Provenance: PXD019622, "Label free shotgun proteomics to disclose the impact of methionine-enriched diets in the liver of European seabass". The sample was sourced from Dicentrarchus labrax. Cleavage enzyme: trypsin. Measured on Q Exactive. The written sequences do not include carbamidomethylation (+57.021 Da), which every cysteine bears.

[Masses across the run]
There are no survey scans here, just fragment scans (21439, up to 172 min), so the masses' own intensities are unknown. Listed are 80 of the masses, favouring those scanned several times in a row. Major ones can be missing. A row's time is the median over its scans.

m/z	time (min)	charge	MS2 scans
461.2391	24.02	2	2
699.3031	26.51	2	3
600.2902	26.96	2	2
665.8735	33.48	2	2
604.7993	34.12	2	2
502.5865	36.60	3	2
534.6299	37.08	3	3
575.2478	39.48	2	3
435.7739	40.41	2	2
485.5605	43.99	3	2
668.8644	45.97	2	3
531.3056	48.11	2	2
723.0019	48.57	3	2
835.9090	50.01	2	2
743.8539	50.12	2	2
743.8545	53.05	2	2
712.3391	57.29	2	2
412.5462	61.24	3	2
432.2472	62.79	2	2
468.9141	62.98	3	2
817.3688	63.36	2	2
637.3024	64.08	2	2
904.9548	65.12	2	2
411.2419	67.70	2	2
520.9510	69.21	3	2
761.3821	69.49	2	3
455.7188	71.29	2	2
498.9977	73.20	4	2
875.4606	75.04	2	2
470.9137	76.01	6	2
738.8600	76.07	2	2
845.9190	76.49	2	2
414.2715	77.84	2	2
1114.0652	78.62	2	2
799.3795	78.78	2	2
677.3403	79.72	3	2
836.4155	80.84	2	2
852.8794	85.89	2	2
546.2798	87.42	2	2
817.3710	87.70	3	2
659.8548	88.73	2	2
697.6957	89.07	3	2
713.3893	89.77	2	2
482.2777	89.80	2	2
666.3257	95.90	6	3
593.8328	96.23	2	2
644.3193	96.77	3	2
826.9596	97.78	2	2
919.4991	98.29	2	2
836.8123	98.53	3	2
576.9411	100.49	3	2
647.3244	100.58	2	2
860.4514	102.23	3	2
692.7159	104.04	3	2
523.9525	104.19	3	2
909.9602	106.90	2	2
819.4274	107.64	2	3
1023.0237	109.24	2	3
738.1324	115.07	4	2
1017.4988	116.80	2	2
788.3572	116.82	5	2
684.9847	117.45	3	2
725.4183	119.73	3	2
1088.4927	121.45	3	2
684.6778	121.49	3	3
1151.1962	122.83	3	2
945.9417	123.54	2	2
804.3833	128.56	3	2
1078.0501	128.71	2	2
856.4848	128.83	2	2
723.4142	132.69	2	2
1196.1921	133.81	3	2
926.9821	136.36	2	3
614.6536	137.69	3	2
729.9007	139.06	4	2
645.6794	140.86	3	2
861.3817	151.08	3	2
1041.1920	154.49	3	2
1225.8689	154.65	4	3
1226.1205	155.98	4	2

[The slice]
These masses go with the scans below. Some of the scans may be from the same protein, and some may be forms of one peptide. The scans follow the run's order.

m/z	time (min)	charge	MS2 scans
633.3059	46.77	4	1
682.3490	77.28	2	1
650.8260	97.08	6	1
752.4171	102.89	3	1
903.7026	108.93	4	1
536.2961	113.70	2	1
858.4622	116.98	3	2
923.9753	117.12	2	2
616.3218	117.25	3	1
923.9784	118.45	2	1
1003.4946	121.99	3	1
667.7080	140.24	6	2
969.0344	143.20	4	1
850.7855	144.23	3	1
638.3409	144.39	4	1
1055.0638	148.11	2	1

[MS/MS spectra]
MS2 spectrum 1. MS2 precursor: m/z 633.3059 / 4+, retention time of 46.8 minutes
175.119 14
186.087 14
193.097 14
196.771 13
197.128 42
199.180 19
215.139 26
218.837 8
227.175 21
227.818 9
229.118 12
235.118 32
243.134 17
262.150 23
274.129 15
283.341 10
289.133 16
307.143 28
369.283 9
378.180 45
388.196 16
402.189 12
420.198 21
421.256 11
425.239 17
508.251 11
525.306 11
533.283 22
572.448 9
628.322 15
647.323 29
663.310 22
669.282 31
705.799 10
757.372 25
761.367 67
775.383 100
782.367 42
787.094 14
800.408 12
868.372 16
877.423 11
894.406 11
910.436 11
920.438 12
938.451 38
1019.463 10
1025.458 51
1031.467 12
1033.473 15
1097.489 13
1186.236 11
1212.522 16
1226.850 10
Proposed sequence: HPGQINAGYAPVLDCHTAHIACK
Confidence: high
Other contenders: -
Fragment assignments: 186.09 int. GQ, 197.13 int. PV, 229.12 int. LD, 235.12 b2, 274.13 b3-18, 289.13 y2-18, 307.14 y2, 378.18 y3, 388.20 b8^2+, 402.19 b4-18, 420.20 b4, 425.24 int. PVLD, 533.28 b5, 628.32 y5, 647.32 b6, 663.31 y11^2+, 757.37 b8-18, 761.37 y13^2+, 775.38 b8, 800.41 y7, 920.44 b9-18, 938.45 b9, 1097.49 y9, 1212.52 y10

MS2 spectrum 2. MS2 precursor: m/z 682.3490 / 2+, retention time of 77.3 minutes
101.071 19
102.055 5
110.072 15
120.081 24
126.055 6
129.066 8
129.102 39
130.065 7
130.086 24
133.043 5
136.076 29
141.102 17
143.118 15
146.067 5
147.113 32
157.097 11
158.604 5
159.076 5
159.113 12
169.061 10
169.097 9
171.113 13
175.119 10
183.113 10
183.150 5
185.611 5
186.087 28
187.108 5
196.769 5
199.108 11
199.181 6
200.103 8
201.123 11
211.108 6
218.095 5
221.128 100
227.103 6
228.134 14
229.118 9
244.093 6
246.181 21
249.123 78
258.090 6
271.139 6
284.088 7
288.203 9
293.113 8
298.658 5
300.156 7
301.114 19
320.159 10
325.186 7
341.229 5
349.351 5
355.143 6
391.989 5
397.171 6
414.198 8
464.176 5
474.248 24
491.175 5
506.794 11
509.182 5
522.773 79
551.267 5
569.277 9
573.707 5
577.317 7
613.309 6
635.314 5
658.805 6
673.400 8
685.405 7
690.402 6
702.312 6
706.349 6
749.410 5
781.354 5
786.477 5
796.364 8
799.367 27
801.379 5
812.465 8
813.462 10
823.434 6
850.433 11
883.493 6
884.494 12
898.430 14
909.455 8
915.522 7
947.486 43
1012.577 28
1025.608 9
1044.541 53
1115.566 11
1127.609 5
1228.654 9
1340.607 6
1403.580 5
Proposed sequence: TFAPPCLTTEVK
Confidence: high
Other contenders: -
Fragment assignments: 102.06 E immonium, 120.08 F immonium, 129.10 y1-18, 130.09 y1-17, 133.04 C(cam) immonium, 141.10 int. AP-28, 147.11 y1, 169.10 int. AP, 201.12 int. EV-28, 211.11 int. EV-18, 221.13 a2, 229.12 int. EV, 246.18 y2, 249.12 b2, 258.09 int. PC, 320.16 b3, 355.14 int. PPC, 474.25 y8^2+, 522.77 y9^2+, 569.28 int. PPCLT, 577.32 y5, 690.40 y6, 702.31 int. PCLTTE, 850.43 y7, 947.49 y8, 1044.54 y9, 1115.57 y10

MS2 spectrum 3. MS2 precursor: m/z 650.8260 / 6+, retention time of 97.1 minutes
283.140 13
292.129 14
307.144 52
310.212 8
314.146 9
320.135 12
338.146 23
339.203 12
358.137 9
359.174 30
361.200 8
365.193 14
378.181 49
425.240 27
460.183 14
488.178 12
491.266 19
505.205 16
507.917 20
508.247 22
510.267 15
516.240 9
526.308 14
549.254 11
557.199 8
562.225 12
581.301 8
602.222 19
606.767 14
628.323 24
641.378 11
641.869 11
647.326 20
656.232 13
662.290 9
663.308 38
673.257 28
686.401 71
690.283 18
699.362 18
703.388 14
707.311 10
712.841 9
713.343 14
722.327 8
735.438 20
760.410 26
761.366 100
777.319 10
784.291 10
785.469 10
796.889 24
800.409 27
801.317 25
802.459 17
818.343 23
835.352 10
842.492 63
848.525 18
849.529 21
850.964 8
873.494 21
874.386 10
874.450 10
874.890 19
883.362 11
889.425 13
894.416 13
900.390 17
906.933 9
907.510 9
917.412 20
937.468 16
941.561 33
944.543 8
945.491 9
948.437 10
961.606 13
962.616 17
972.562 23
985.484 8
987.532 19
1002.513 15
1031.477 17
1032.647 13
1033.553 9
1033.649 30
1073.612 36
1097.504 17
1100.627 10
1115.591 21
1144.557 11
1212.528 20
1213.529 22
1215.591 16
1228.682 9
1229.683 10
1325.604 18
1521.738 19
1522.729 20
Relative to scan 1, this peptide measures about 1369.72 Da heavier. Recurring here: that scan's y2, y3, y5, y7, y9, y10, y11^2+ and y13^2+.
Proposed sequence: GADNFNAQVIILNHPGQINAGYAPVLDCHTAHIACK
Confidence: high
Other contenders: -
Fragment assignments: 283.14 int. PGQ, 292.13 int. AGY, 307.14 y2, 310.21 int. PVL, 314.15 int. NAQ, 358.14 b4, 365.19 int. LNH, 378.18 y3, 425.24 int. PVLD, 488.18 b5-17, 491.27 y4, 505.21 b5, 507.92 y13^3+, 508.25 y13^3+ isotope, 510.27 int. PGQIN, 549.25 y9^2+, 581.30 int. PGQINA, 602.22 b6-17, 606.77 y10^2+, 628.32 y5, 662.29 a7, 663.31 y11^2+, 673.26 b7-17, 690.28 b7, 699.36 y6, 712.84 y12^2+, 713.34 y12^2+ isotope, 722.33 int. PVLDCH, 761.37 y13^2+, 796.89 y14^2+, 800.41 y7, 801.32 b8-17, 818.34 b8, 900.39 b9-17, 906.93 y16^2+, 917.41 b9, 937.47 y8, 1097.50 y9, 1212.53 y10, 1213.53 y10 isotope, 1325.60 y11, 1521.74 y13, 1522.73 y13 isotope

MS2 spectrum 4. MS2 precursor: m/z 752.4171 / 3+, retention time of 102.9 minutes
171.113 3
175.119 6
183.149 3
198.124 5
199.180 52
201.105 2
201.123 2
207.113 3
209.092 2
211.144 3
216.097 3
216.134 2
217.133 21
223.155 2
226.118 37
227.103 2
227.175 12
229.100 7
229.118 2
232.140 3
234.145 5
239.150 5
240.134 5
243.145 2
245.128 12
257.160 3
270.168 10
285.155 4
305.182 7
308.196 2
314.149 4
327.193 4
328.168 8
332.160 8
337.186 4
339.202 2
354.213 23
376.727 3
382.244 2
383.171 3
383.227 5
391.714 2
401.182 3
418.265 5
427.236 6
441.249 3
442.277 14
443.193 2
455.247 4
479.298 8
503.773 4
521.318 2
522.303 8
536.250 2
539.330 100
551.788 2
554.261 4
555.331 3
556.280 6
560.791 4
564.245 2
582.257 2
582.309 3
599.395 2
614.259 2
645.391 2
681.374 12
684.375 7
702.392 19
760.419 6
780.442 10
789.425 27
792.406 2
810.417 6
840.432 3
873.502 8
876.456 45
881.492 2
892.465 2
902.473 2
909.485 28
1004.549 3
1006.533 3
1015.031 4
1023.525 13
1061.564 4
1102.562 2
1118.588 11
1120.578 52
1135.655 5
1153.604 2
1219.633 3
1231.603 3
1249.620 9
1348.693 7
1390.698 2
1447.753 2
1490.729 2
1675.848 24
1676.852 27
Proposed sequence: LIPQKPMVVEPFSSYPPLGR
Confidence: high
Other contenders: -
Fragment assignments: 175.12 y1, 183.15 int. IP-28, 198.12 int. PQ-28, 199.18 a2, 201.11 int. PM-28, 201.12 int. VE-28, 209.09 int. EP-18, 211.14 int. IP, 217.13 int. PF-28, 226.12 int. PQ, 227.10 int. EP, 227.18 b2, 229.10 int. PM, 229.12 int. VE, 232.14 y2, 245.13 int. PF, 257.16 int. QK, 270.17 y5^2+, 308.20 int. PPL, 314.15 int. PFS-18, 328.17 int. PMV, 332.16 int. PFS, 339.20 int. IPQ, 354.21 int. PQK, 427.24 int. PMVV, 442.28 y4, 522.30 y5-17, 539.33 y5, 551.79 y10-18^2+, 556.28 int. PMVVE, 560.79 y10^2+, 582.26 int. PFSSY, 582.31 int. PQKPM, 681.37 int. PQKPMV, 702.39 y6, 789.43 y7, 876.46 y8, 902.47 y16^2+, 1015.03 y18^2+, 1023.53 y9, 1102.56 y10-18, 1120.58 y10, 1135.66 b10, 1231.60 y11-18, 1249.62 y11, 1348.69 y12, 1447.75 y13, 1675.85 y15, 1676.85 y15 isotope
Looks chimeric with: IGNTGGMLDNILASK, 2+, precursor 752.39. Ions: 171.11 b2, 234.15 y2, 285.16 b3, 305.18 y3, 418.27 y4, 645.39 y6, 760.42 y7, 873.50 y8, 1004.55 y9, 1061.56 y10, 1118.59 y11, 1219.63 y12, 1390.70 y14

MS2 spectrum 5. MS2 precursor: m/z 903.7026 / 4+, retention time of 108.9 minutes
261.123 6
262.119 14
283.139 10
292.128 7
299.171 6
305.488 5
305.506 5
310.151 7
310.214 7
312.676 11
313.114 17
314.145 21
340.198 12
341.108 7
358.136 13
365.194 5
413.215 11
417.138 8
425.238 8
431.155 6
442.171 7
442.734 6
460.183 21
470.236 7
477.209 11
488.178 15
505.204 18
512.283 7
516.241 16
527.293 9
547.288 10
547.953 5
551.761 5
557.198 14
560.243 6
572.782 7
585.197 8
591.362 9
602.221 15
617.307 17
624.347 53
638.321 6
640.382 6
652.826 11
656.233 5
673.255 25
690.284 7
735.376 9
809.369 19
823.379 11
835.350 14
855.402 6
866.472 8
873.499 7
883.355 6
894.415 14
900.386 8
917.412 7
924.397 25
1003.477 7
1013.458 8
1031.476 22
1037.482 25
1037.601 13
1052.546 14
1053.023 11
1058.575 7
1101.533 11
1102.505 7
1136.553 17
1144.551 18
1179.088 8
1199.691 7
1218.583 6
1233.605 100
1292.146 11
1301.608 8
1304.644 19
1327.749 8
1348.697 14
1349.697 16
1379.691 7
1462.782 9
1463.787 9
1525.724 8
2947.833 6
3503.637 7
Compared with scan 3, the neutral mass is about 288.13 Da lighter. Recurring here: that scan's b4, b5, b7 and b9. Shifted by that mass: that scan's y5 to 340.20 (y3 here), y7 to 512.28 (y5 here), y9 to 809.37 (y7 here), y10 to 924.40 (y8 here), y11 to 1037.48 (y9 here).
Proposed sequence: GADNFNAQVIILNHPGQINAGYAPVLDCHTAHIA
Confidence: fairly high
Other contenders: -
Fragment assignments: 283.14 int. PGQ, 292.13 int. AGY, 299.17 int. AQV, 310.15 int. HTA, 310.21 int. PVL, 314.15 int. NAQ, 340.20 y3, 341.11 b4-17, 358.14 b4, 365.19 int. LNH, 413.22 int. NAQV, 425.24 int. PVLD, 477.21 a5, 488.18 b5-17, 505.20 b5, 512.28 y5, 602.22 b6-17, 617.31 y11^2+, 652.83 y12^2+, 673.26 b7-17, 690.28 b7, 809.37 y7, 855.40 y16^2+, 900.39 b9-17, 917.41 b9, 924.40 y8, 1037.48 y9, 1053.02 y20^2+, 1136.55 y10, 1233.61 y11, 1304.64 y12

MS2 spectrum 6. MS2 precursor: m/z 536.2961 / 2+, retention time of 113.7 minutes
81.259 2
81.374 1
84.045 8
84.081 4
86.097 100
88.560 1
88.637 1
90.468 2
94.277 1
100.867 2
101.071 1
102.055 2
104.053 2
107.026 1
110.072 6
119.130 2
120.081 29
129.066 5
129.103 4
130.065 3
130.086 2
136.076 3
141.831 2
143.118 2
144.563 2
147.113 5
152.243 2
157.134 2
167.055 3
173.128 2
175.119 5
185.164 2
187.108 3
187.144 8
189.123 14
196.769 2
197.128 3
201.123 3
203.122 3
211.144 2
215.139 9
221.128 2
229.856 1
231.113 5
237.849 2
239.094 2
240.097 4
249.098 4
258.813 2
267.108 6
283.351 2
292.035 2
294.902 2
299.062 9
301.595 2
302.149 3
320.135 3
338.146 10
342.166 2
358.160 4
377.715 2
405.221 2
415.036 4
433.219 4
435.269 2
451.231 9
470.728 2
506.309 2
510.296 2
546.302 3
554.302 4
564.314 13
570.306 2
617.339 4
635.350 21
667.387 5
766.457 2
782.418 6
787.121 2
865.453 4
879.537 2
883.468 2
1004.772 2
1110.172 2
Proposed sequence: EHALLAFTLG
Confidence: high
Other contenders: -
Fragment assignments: 84.05 E-18 immonium, 86.10 L/I immonium, 102.06 a1, 110.07 H immonium, 120.08 F immonium, 187.14 int. TL-28, 189.12 y2, 197.13 int. TL-18, 215.14 int. TL, 249.10 b2-18, 267.11 b2, 320.14 b3-18, 338.15 b3, 433.22 b4-18, 435.27 int. HALL, 451.23 b4, 546.30 b5-18, 564.31 b5, 617.34 b6-18, 635.35 b6, 782.42 b7, 865.45 b8-18, 883.47 b8

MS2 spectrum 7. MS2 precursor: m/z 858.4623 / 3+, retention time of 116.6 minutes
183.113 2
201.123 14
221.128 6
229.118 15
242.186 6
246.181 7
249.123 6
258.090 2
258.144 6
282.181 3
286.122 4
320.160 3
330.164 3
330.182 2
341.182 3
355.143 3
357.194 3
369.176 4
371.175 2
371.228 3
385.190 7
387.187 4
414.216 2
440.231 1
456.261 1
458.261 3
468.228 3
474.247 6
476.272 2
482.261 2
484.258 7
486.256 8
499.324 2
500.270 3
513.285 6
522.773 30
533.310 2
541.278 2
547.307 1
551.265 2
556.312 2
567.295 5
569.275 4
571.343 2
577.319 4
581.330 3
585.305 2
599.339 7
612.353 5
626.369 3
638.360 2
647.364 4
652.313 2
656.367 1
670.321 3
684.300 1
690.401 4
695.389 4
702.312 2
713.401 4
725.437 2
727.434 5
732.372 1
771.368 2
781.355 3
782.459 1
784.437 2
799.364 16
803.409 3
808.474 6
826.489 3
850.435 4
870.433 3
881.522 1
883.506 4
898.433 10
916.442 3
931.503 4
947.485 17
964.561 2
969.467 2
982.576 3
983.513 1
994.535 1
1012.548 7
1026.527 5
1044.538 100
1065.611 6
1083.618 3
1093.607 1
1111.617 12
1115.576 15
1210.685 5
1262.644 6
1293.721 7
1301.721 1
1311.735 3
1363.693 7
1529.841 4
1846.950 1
Against scan 2, this peptide measures about 1209.68 Da heavier. The peaks in common include scan 2's y5, y6, y7, y8, y8^2+, y9, y9^2+ and y10. Moved by the same mass: that scan's b3 to 1529.84 (b15 here).
Proposed sequence: VETGVLKPGMVVTFAPPCLTTEVK
Confidence: high
Other contenders: -
Fragment assignments: 201.12 a2, 221.13 int. TF-28, 229.12 b2, 242.19 int. LK, 246.18 y2, 249.12 int. TF, 258.09 int. PC, 258.14 int. TGV, 286.12 int. PGM, 320.16 int. TFA, 330.16 b3, 330.18 int. MVV, 355.14 int. PPC, 369.18 b4-18, 371.18 int. PCL, 371.23 int. TGVL, 385.19 int. PGMV, 387.19 b4, 414.22 int. KPGM, 458.26 y4-18, 468.23 int. PPCL, 474.25 y8^2+, 476.27 y4, 484.26 int. PGMVV, 486.26 b5, 522.77 y9^2+, 547.31 b11-18^2+, 556.31 b11^2+, 569.28 int. PPCLT, 571.34 a6, 577.32 y5, 581.33 b6-18, 585.31 int. PGMVVT, 599.34 b6, 647.36 b13-18^2+, 656.37 b13^2+, 670.32 int. PPCLTT, 690.40 y6, 702.31 int. PCLTTE, 727.43 b7, 850.44 y7, 947.49 y8, 994.54 b10-18, 1012.55 b10, 1026.53 y9-18, 1044.54 y9, 1083.62 a11, 1093.61 b11-18, 1111.62 b11, 1115.58 y10, 1210.69 b12, 1262.64 y11, 1293.72 b13-18, 1311.74 b13, 1363.69 y12, 1529.84 b15, 1846.95 y17

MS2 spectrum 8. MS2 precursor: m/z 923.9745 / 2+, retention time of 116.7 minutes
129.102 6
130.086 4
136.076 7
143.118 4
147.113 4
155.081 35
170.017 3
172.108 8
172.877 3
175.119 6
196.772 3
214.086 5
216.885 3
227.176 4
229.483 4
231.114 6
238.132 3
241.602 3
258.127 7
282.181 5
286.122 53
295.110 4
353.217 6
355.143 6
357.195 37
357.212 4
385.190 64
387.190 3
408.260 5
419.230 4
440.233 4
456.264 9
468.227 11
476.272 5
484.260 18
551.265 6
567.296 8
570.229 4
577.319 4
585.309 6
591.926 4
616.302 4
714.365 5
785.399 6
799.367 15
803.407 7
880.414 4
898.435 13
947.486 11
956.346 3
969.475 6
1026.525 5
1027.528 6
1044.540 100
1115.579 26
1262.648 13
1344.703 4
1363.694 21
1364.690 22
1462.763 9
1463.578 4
Against scan 2, the neutral mass is about 483.25 Da heavier. Shared peaks include that scan's y1, y5, y8, y9 and y10. Moved by the same mass: that scan's b3 to 803.41 (b8 here).
Proposed sequence: PGMVVTFAPPCLTTEVK
Confidence: high
Other contenders: -
Fragment assignments: 129.10 y1-18, 130.09 y1-17, 147.11 y1, 155.08 b2, 231.11 int. MV, 258.13 a3, 286.12 b3, 355.14 int. PPC, 357.20 a4, 357.21 y3-18, 385.19 b4, 419.23 int. VTFA, 456.26 a5, 468.23 int. PPCL, 476.27 y4, 484.26 b5, 567.30 b6-18, 577.32 y5, 585.31 b6, 714.37 b7-18, 785.40 b8-18, 803.41 b8, 947.49 y8, 1026.53 y9-18, 1027.53 y9-18 isotope, 1044.54 y9, 1115.58 y10, 1262.65 y11, 1363.69 y12, 1364.69 y12 isotope, 1462.76 y13

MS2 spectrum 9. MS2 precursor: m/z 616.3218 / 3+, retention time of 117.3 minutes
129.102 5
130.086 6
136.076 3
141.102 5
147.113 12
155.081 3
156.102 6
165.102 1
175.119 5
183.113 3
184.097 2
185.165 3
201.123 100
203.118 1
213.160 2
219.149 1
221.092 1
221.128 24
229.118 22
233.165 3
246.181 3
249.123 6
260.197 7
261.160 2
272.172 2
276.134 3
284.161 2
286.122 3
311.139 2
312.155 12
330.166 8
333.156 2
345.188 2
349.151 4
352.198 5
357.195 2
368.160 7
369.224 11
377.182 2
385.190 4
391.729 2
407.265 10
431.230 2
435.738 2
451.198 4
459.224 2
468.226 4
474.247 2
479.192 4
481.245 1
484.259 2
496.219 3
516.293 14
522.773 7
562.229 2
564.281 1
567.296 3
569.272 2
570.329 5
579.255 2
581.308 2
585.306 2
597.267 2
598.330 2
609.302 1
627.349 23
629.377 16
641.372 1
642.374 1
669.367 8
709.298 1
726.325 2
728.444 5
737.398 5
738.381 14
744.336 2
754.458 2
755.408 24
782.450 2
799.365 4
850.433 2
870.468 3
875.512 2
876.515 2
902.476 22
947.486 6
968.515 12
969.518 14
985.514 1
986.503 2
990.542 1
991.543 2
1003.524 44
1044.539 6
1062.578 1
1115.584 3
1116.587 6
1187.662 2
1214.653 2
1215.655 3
Same neutral mass as scan 8, at another charge. Recurring here: that scan's b3, b4, b5, b6, y1, y8, y9 and y10.
Proposed sequence: PGMVVTFAPPCLTTEVK
Confidence: fairly high
Other contenders: -
Fragment assignments: 129.10 y1-18, 130.09 y1-17, 147.11 y1, 155.08 b2, 246.18 y2, 286.12 b3, 357.20 a4, 385.19 b4, 474.25 y8^2+, 484.26 b5, 522.77 y9^2+, 567.30 b6-18, 585.31 b6, 850.43 y7, 947.49 y8, 1044.54 y9, 1115.58 y10

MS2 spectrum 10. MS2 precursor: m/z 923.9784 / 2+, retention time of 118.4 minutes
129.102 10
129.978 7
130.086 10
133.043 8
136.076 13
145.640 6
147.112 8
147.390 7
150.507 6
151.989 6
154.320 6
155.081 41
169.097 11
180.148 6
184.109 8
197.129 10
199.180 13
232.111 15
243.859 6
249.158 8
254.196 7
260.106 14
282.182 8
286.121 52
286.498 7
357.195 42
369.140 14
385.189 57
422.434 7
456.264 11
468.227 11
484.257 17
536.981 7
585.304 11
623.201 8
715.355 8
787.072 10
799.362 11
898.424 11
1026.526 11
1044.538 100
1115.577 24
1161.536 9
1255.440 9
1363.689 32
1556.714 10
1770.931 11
Same neutral mass as scan 9, at another charge. Recurring here: that scan's b2, b3, b4, b5, b6, y1, y9 and y10.
Proposed sequence: PGMVVTFAPPCLTTEVK
Confidence: high
Other contenders: -
Fragment assignments: 129.10 y1-18, 130.09 y1-17, 133.04 C(cam) immonium, 147.11 y1, 155.08 b2, 169.10 int. AP, 286.12 b3, 357.20 a4, 385.19 b4, 456.26 a5, 468.23 int. PPCL, 484.26 b5, 585.30 b6, 1026.53 y9-18, 1044.54 y9, 1115.58 y10, 1363.69 y12

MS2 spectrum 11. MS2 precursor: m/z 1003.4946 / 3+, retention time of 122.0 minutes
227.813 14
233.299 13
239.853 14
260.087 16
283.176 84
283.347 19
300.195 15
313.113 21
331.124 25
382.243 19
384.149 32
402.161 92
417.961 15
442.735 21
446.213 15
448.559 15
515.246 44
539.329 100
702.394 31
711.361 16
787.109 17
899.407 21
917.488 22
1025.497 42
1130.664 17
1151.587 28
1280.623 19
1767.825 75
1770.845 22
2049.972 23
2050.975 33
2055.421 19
Proposed sequence: SGDAAIITMVPGKPMCVESFSQYPPLGR
Confidence: fairly high
Other contenders: -
Fragment assignments: 260.09 b3, 283.18 int. PGK, 313.11 b4-18, 331.12 b4, 382.24 int. VPGK, 384.15 b5-18, 402.16 b5, 515.25 b6, 539.33 y5, 702.39 y6, 711.36 b8-18, 917.49 y8, 1025.50 y18^2+, 1151.59 y10, 1280.62 y11, 1767.83 y15, 2049.97 y18, 2050.98 y18 isotope

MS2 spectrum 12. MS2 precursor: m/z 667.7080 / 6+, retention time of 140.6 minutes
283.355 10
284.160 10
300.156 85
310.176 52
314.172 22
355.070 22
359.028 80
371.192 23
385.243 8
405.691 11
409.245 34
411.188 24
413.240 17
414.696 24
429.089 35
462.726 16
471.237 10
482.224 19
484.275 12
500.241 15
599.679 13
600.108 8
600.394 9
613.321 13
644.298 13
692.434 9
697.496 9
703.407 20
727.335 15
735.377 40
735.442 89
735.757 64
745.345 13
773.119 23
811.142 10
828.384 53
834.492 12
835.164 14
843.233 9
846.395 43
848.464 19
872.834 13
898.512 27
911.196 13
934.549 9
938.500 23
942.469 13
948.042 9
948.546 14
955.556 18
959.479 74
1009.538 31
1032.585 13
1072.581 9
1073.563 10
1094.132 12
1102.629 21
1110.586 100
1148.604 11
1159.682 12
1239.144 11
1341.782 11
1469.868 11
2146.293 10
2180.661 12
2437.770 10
Proposed sequence: KEGNASGTTLLEALDAILPPARPTDKPLRLPLQDVYK
Confidence: fairly high
Other contenders: -
Fragment assignments: 300.16 int. ALD, 310.18 y2, 314.17 int. LEA, 371.19 int. ALDA, 409.25 y3, 413.24 int. LDAI, 414.70 b9-18^2+, 471.24 b10-18^2+, 500.24 b5, 644.30 b7, 727.34 b8-18, 735.44 y12^2+, 745.35 b8, 773.12 y20^3+, 828.38 b9-18, 834.49 y22^3+, 846.40 b9, 872.83 y23^3+, 959.48 b10, 1102.63 y19^2+, 1341.78 y11, 1469.87 y12

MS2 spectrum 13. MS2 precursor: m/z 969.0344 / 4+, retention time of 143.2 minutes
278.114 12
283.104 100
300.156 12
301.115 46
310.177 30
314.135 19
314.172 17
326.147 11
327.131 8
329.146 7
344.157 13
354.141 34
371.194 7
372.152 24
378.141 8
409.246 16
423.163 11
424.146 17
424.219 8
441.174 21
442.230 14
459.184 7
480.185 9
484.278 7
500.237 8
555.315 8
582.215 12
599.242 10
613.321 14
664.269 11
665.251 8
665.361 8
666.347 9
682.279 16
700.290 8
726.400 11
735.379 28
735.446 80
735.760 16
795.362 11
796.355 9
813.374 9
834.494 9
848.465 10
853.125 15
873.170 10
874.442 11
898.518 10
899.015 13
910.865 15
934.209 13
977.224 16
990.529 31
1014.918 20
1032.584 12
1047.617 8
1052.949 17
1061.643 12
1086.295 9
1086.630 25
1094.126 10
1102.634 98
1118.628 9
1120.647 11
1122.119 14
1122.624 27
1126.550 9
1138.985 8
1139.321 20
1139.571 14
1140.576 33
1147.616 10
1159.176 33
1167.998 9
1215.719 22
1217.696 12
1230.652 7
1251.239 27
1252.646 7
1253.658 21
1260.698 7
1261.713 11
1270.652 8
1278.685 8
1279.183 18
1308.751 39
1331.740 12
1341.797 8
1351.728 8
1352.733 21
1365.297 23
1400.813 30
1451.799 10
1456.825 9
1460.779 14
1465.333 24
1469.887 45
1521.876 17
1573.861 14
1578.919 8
Against scan 12, the neutral mass is about 128.10 Da lighter. Shared peaks include scan 12's y2, y3, y11, y12, y12^2+, y19^2+ and y22^3+. Moved by the same mass: scan 12's b5 to 372.15 (b4 here).
Proposed sequence: EGNASGTTLLEALDAILPPARPTDKPLRLPLQDVYK
Confidence: fairly high
Other contenders: -
Fragment assignments: 283.10 b3-18, 300.16 int. ALD, 301.12 b3, 310.18 y2, 314.14 int. PTD, 314.17 int. LEA, 344.16 a4, 354.14 b4-18, 371.19 int. ALDA, 372.15 b4, 409.25 y3, 441.17 b5-18, 442.23 int. PTDK, 459.18 b5, 599.24 b7-18, 700.29 b8-18, 735.45 y12^2+, 813.37 b9-18, 834.49 y22^3+, 934.21 y25^3+, 977.22 y26^3+, 1014.92 y27^3+, 1086.30 y29^3+, 1086.63 y29^3+ isotope, 1094.13 y19-17^2+, 1102.63 y19^2+, 1126.55 b12-18, 1138.99 y31^3+, 1139.32 y31^3+ isotope, 1159.18 y20^2+, 1168.00 y32^3+, 1215.72 y21^2+, 1251.24 y22^2+, 1308.75 y23^2+, 1341.80 y11, 1365.30 y24^2+, 1400.81 y25^2+, 1456.83 y26-17^2+, 1465.33 y26^2+, 1469.89 y12, 1521.88 y27^2+

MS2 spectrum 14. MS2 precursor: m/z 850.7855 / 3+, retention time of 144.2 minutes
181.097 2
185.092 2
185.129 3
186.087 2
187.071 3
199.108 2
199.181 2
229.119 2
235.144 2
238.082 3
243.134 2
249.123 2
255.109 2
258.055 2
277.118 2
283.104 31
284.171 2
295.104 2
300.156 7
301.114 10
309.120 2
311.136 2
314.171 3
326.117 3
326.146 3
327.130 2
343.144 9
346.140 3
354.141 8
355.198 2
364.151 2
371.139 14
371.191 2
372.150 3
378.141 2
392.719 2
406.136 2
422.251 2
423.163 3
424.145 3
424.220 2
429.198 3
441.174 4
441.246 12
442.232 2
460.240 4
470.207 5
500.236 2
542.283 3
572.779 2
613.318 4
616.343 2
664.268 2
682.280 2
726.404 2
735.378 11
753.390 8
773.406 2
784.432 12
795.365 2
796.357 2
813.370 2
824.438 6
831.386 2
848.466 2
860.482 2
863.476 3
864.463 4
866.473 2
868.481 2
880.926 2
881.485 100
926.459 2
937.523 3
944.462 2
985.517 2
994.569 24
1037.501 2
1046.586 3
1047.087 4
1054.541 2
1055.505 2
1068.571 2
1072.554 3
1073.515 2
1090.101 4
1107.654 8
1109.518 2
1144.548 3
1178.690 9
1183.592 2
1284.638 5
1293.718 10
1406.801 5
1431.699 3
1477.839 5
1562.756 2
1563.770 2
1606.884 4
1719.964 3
Against scan 13, the neutral mass is about 1322.77 Da lighter. The peaks in common include that scan's b3 and b4. Shifted by that mass, divided by the ion's charge: that scan's y19^2+ to 441.25 (y8^2+ here), y27^2+ to 860.48 (y16^2+ here).
Proposed sequence: EGNASGTTLLEALDAILPPARPTDK
Confidence: high
Other contenders: -
Fragment assignments: 181.10 int. PT-18, 185.13 int. AL, 186.09 int. NA, 187.07 b2, 199.11 int. PT, 229.12 int. LD, 243.13 int. LE, 283.10 b3-18, 300.16 int. ALD, 301.11 b3, 314.17 int. LEA, 354.14 b4-18, 371.19 int. ALDA, 372.15 b4, 392.72 y7^2+, 422.25 int. PPAR, 429.20 int. EALD, 441.17 b5-18, 441.25 y8^2+, 442.23 y4-18, 460.24 y4, 616.34 y5, 784.43 y7, 813.37 b9-18, 831.39 b9, 860.48 y16^2+, 863.48 y8-18, 864.46 y8-17, 881.49 y8, 926.46 b10-18, 944.46 b10, 994.57 y9, 1046.59 y20^2+, 1047.09 y20^2+ isotope, 1055.51 b11-18, 1073.52 b11, 1090.10 y21^2+, 1107.65 y10, 1144.55 b12, 1178.69 y11, 1293.72 y12, 1406.80 y13, 1477.84 y14, 1606.88 y15, 1719.96 y16

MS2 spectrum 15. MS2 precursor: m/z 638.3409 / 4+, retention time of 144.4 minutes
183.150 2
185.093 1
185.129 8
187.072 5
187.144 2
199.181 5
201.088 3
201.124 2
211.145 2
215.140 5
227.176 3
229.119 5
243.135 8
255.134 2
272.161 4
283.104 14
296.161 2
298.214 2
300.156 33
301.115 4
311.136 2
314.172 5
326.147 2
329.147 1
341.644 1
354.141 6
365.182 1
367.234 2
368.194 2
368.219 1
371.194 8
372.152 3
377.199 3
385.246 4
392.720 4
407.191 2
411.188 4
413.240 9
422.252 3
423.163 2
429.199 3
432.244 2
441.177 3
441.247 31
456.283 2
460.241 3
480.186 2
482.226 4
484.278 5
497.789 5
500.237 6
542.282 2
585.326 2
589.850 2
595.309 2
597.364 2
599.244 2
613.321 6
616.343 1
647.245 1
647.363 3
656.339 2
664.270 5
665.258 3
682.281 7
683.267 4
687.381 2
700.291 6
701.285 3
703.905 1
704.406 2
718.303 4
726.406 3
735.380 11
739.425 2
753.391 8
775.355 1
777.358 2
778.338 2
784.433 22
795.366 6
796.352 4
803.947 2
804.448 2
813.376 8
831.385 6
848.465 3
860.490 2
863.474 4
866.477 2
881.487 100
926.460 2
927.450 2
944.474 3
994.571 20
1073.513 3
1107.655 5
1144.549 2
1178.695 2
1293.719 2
Same neutral mass as scan 14, at another charge and at about the same time. Shared peaks include that scan's y7^2+, y8, y8^2+, y9, y10, y11, y12 and y16^2+.
Proposed sequence: EGNASGTTLLEALDAILPPARPTDK
Confidence: high
Other contenders: -
Fragment assignments: 183.15 int. LP-28, 185.13 int. AL, 187.07 b2, 187.14 int. TL-28, 199.18 int. LL-28, 201.09 int. EA, 201.12 int. LD-28, 211.15 int. LP, 215.14 int. TL, 227.18 int. LL, 229.12 int. LD, 243.14 int. LE, 283.10 b3-18, 296.16 int. LEA-18, 298.21 int. AIL, 300.16 int. ALD, 301.12 b3, 314.17 int. LEA, 354.14 b4-18, 371.19 int. ALDA, 372.15 b4, 392.72 y7^2+, 413.24 int. LDAI, 422.25 int. PPAR, 429.20 int. EALD, 432.24 y8-18^2+, 441.18 b5-18, 441.25 y8^2+, 460.24 y4, 497.79 y9^2+, 589.85 y11^2+, 599.24 b7-18, 616.34 y5, 647.36 y12^2+, 687.38 y6, 700.29 b8-18, 703.91 y13^2+, 704.41 y13^2+ isotope, 718.30 b8, 739.43 y14^2+, 784.43 y7, 803.95 y15^2+, 804.45 y15^2+ isotope, 813.38 b9-18, 831.39 b9, 860.49 y16^2+, 863.47 y8-18, 881.49 y8, 926.46 b10-18, 927.45 b10-17, 944.47 b10, 994.57 y9, 1073.51 b11, 1107.66 y10, 1144.55 b12, 1178.70 y11, 1293.72 y12

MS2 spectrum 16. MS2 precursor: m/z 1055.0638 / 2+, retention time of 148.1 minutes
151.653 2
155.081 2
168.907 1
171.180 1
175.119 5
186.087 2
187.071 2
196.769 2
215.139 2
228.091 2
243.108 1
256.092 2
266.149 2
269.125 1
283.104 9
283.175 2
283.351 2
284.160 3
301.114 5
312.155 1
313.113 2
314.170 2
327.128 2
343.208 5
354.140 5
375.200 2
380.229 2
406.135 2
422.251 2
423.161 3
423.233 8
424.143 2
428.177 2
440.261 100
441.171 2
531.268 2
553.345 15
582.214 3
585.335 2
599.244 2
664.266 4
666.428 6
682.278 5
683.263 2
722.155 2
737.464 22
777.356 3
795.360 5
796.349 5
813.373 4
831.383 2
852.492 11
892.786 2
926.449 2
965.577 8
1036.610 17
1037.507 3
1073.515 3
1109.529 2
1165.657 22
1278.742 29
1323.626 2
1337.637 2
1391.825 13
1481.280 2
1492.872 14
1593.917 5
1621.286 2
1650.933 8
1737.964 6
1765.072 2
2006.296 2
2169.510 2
Compared with scan 15, the neutral mass is about 441.22 Da lighter. Recurring here: scan 15's b2, b3, b9 and b11. Moved by the same mass: that scan's y5 to 175.12 (y1 here), y7 to 343.21 (y3 here), y8 to 440.26 (y4 here), y9 to 553.35 (y5 here), y10 to 666.43 (y6 here).
Proposed sequence: EGNASGTTLLEALDAILPPAR
Confidence: high
Other contenders: -
Fragment assignments: 175.12 y1, 186.09 int. NA, 187.07 b2, 215.14 int. TL, 243.11 int. GNA, 266.15 int. PPA, 283.10 b3-18, 301.11 b3, 314.17 int. LEA, 343.21 y3, 354.14 b4-18, 422.25 y4-18, 423.23 y4-17, 440.26 y4, 441.17 b5-18, 553.35 y5, 599.24 b7-18, 666.43 y6, 737.46 y7, 813.37 b9-18, 831.38 b9, 852.49 y8, 926.45 b10-18, 965.58 y9, 1036.61 y10, 1073.52 b11, 1165.66 y11, 1278.74 y12, 1391.83 y13, 1492.87 y14, 1593.92 y15, 1650.93 y16, 1737.96 y17

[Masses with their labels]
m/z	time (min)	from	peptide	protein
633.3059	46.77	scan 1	HPGQINAGYAPVLDCHTAHIACK	Elongation factor 1-alpha (A0A8C4GTH8)
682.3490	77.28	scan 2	TFAPPCLTTEVK	Elongation factor 1-alpha (A0A8C4GTH8)
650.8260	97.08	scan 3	GADNFNAQVIILNHPGQINAGYAPVLDCHTAHIACK	Elongation factor 1-alpha (A0A8C4GTH8)
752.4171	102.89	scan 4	LIPQKPMVVEPFSSYPPLGR	Elongation factor 1-alpha (A0A8C4GTH8)
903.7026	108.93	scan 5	GADNFNAQVIILNHPGQINAGYAPVLDCHTAHIA	Elongation factor 1-alpha (A0A8C4GTH8)
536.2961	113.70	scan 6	EHALLAFTLG	Elongation factor 1-alpha (A0A8C4GTH8)
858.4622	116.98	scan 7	VETGVLKPGMVVTFAPPCLTTEVK	Elongation factor 1-alpha (A0A8C4GTH8)
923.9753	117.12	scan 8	PGMVVTFAPPCLTTEVK	Elongation factor 1-alpha (A0A8C4GTH8)
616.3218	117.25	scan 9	PGMVVTFAPPCLTTEVK	Elongation factor 1-alpha (A0A8C4GTH8)
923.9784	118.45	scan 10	PGMVVTFAPPCLTTEVK	Elongation factor 1-alpha (A0A8C4GTH8)
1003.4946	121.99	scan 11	SGDAAIITMVPGKPMCVESFSQYPPLGR	a variant or close relative of Elongation factor 1-alpha (A0A8C4GTH8)
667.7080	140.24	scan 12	KEGNASGTTLLEALDAILPPARPTDKPLRLPLQDVYK	Elongation factor 1-alpha (A0A8C4GTH8)
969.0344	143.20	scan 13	EGNASGTTLLEALDAILPPARPTDKPLRLPLQDVYK	Elongation factor 1-alpha (A0A8C4GTH8)
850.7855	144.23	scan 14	EGNASGTTLLEALDAILPPARPTDK	Elongation factor 1-alpha (A0A8C4GTH8)
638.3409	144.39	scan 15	EGNASGTTLLEALDAILPPARPTDK	Elongation factor 1-alpha (A0A8C4GTH8)
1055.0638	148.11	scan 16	EGNASGTTLLEALDAILPPAR	Elongation factor 1-alpha (A0A8C4GTH8)

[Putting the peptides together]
- Scans 1, 2, 3, 4, 5, 6, 7, 8, 9, 10, 11, 12, 13, 14, 15 and 16: 13 peptides of Elongation factor 1-alpha (LOC127358272, A0A8C4GTH8) or of its close relatives.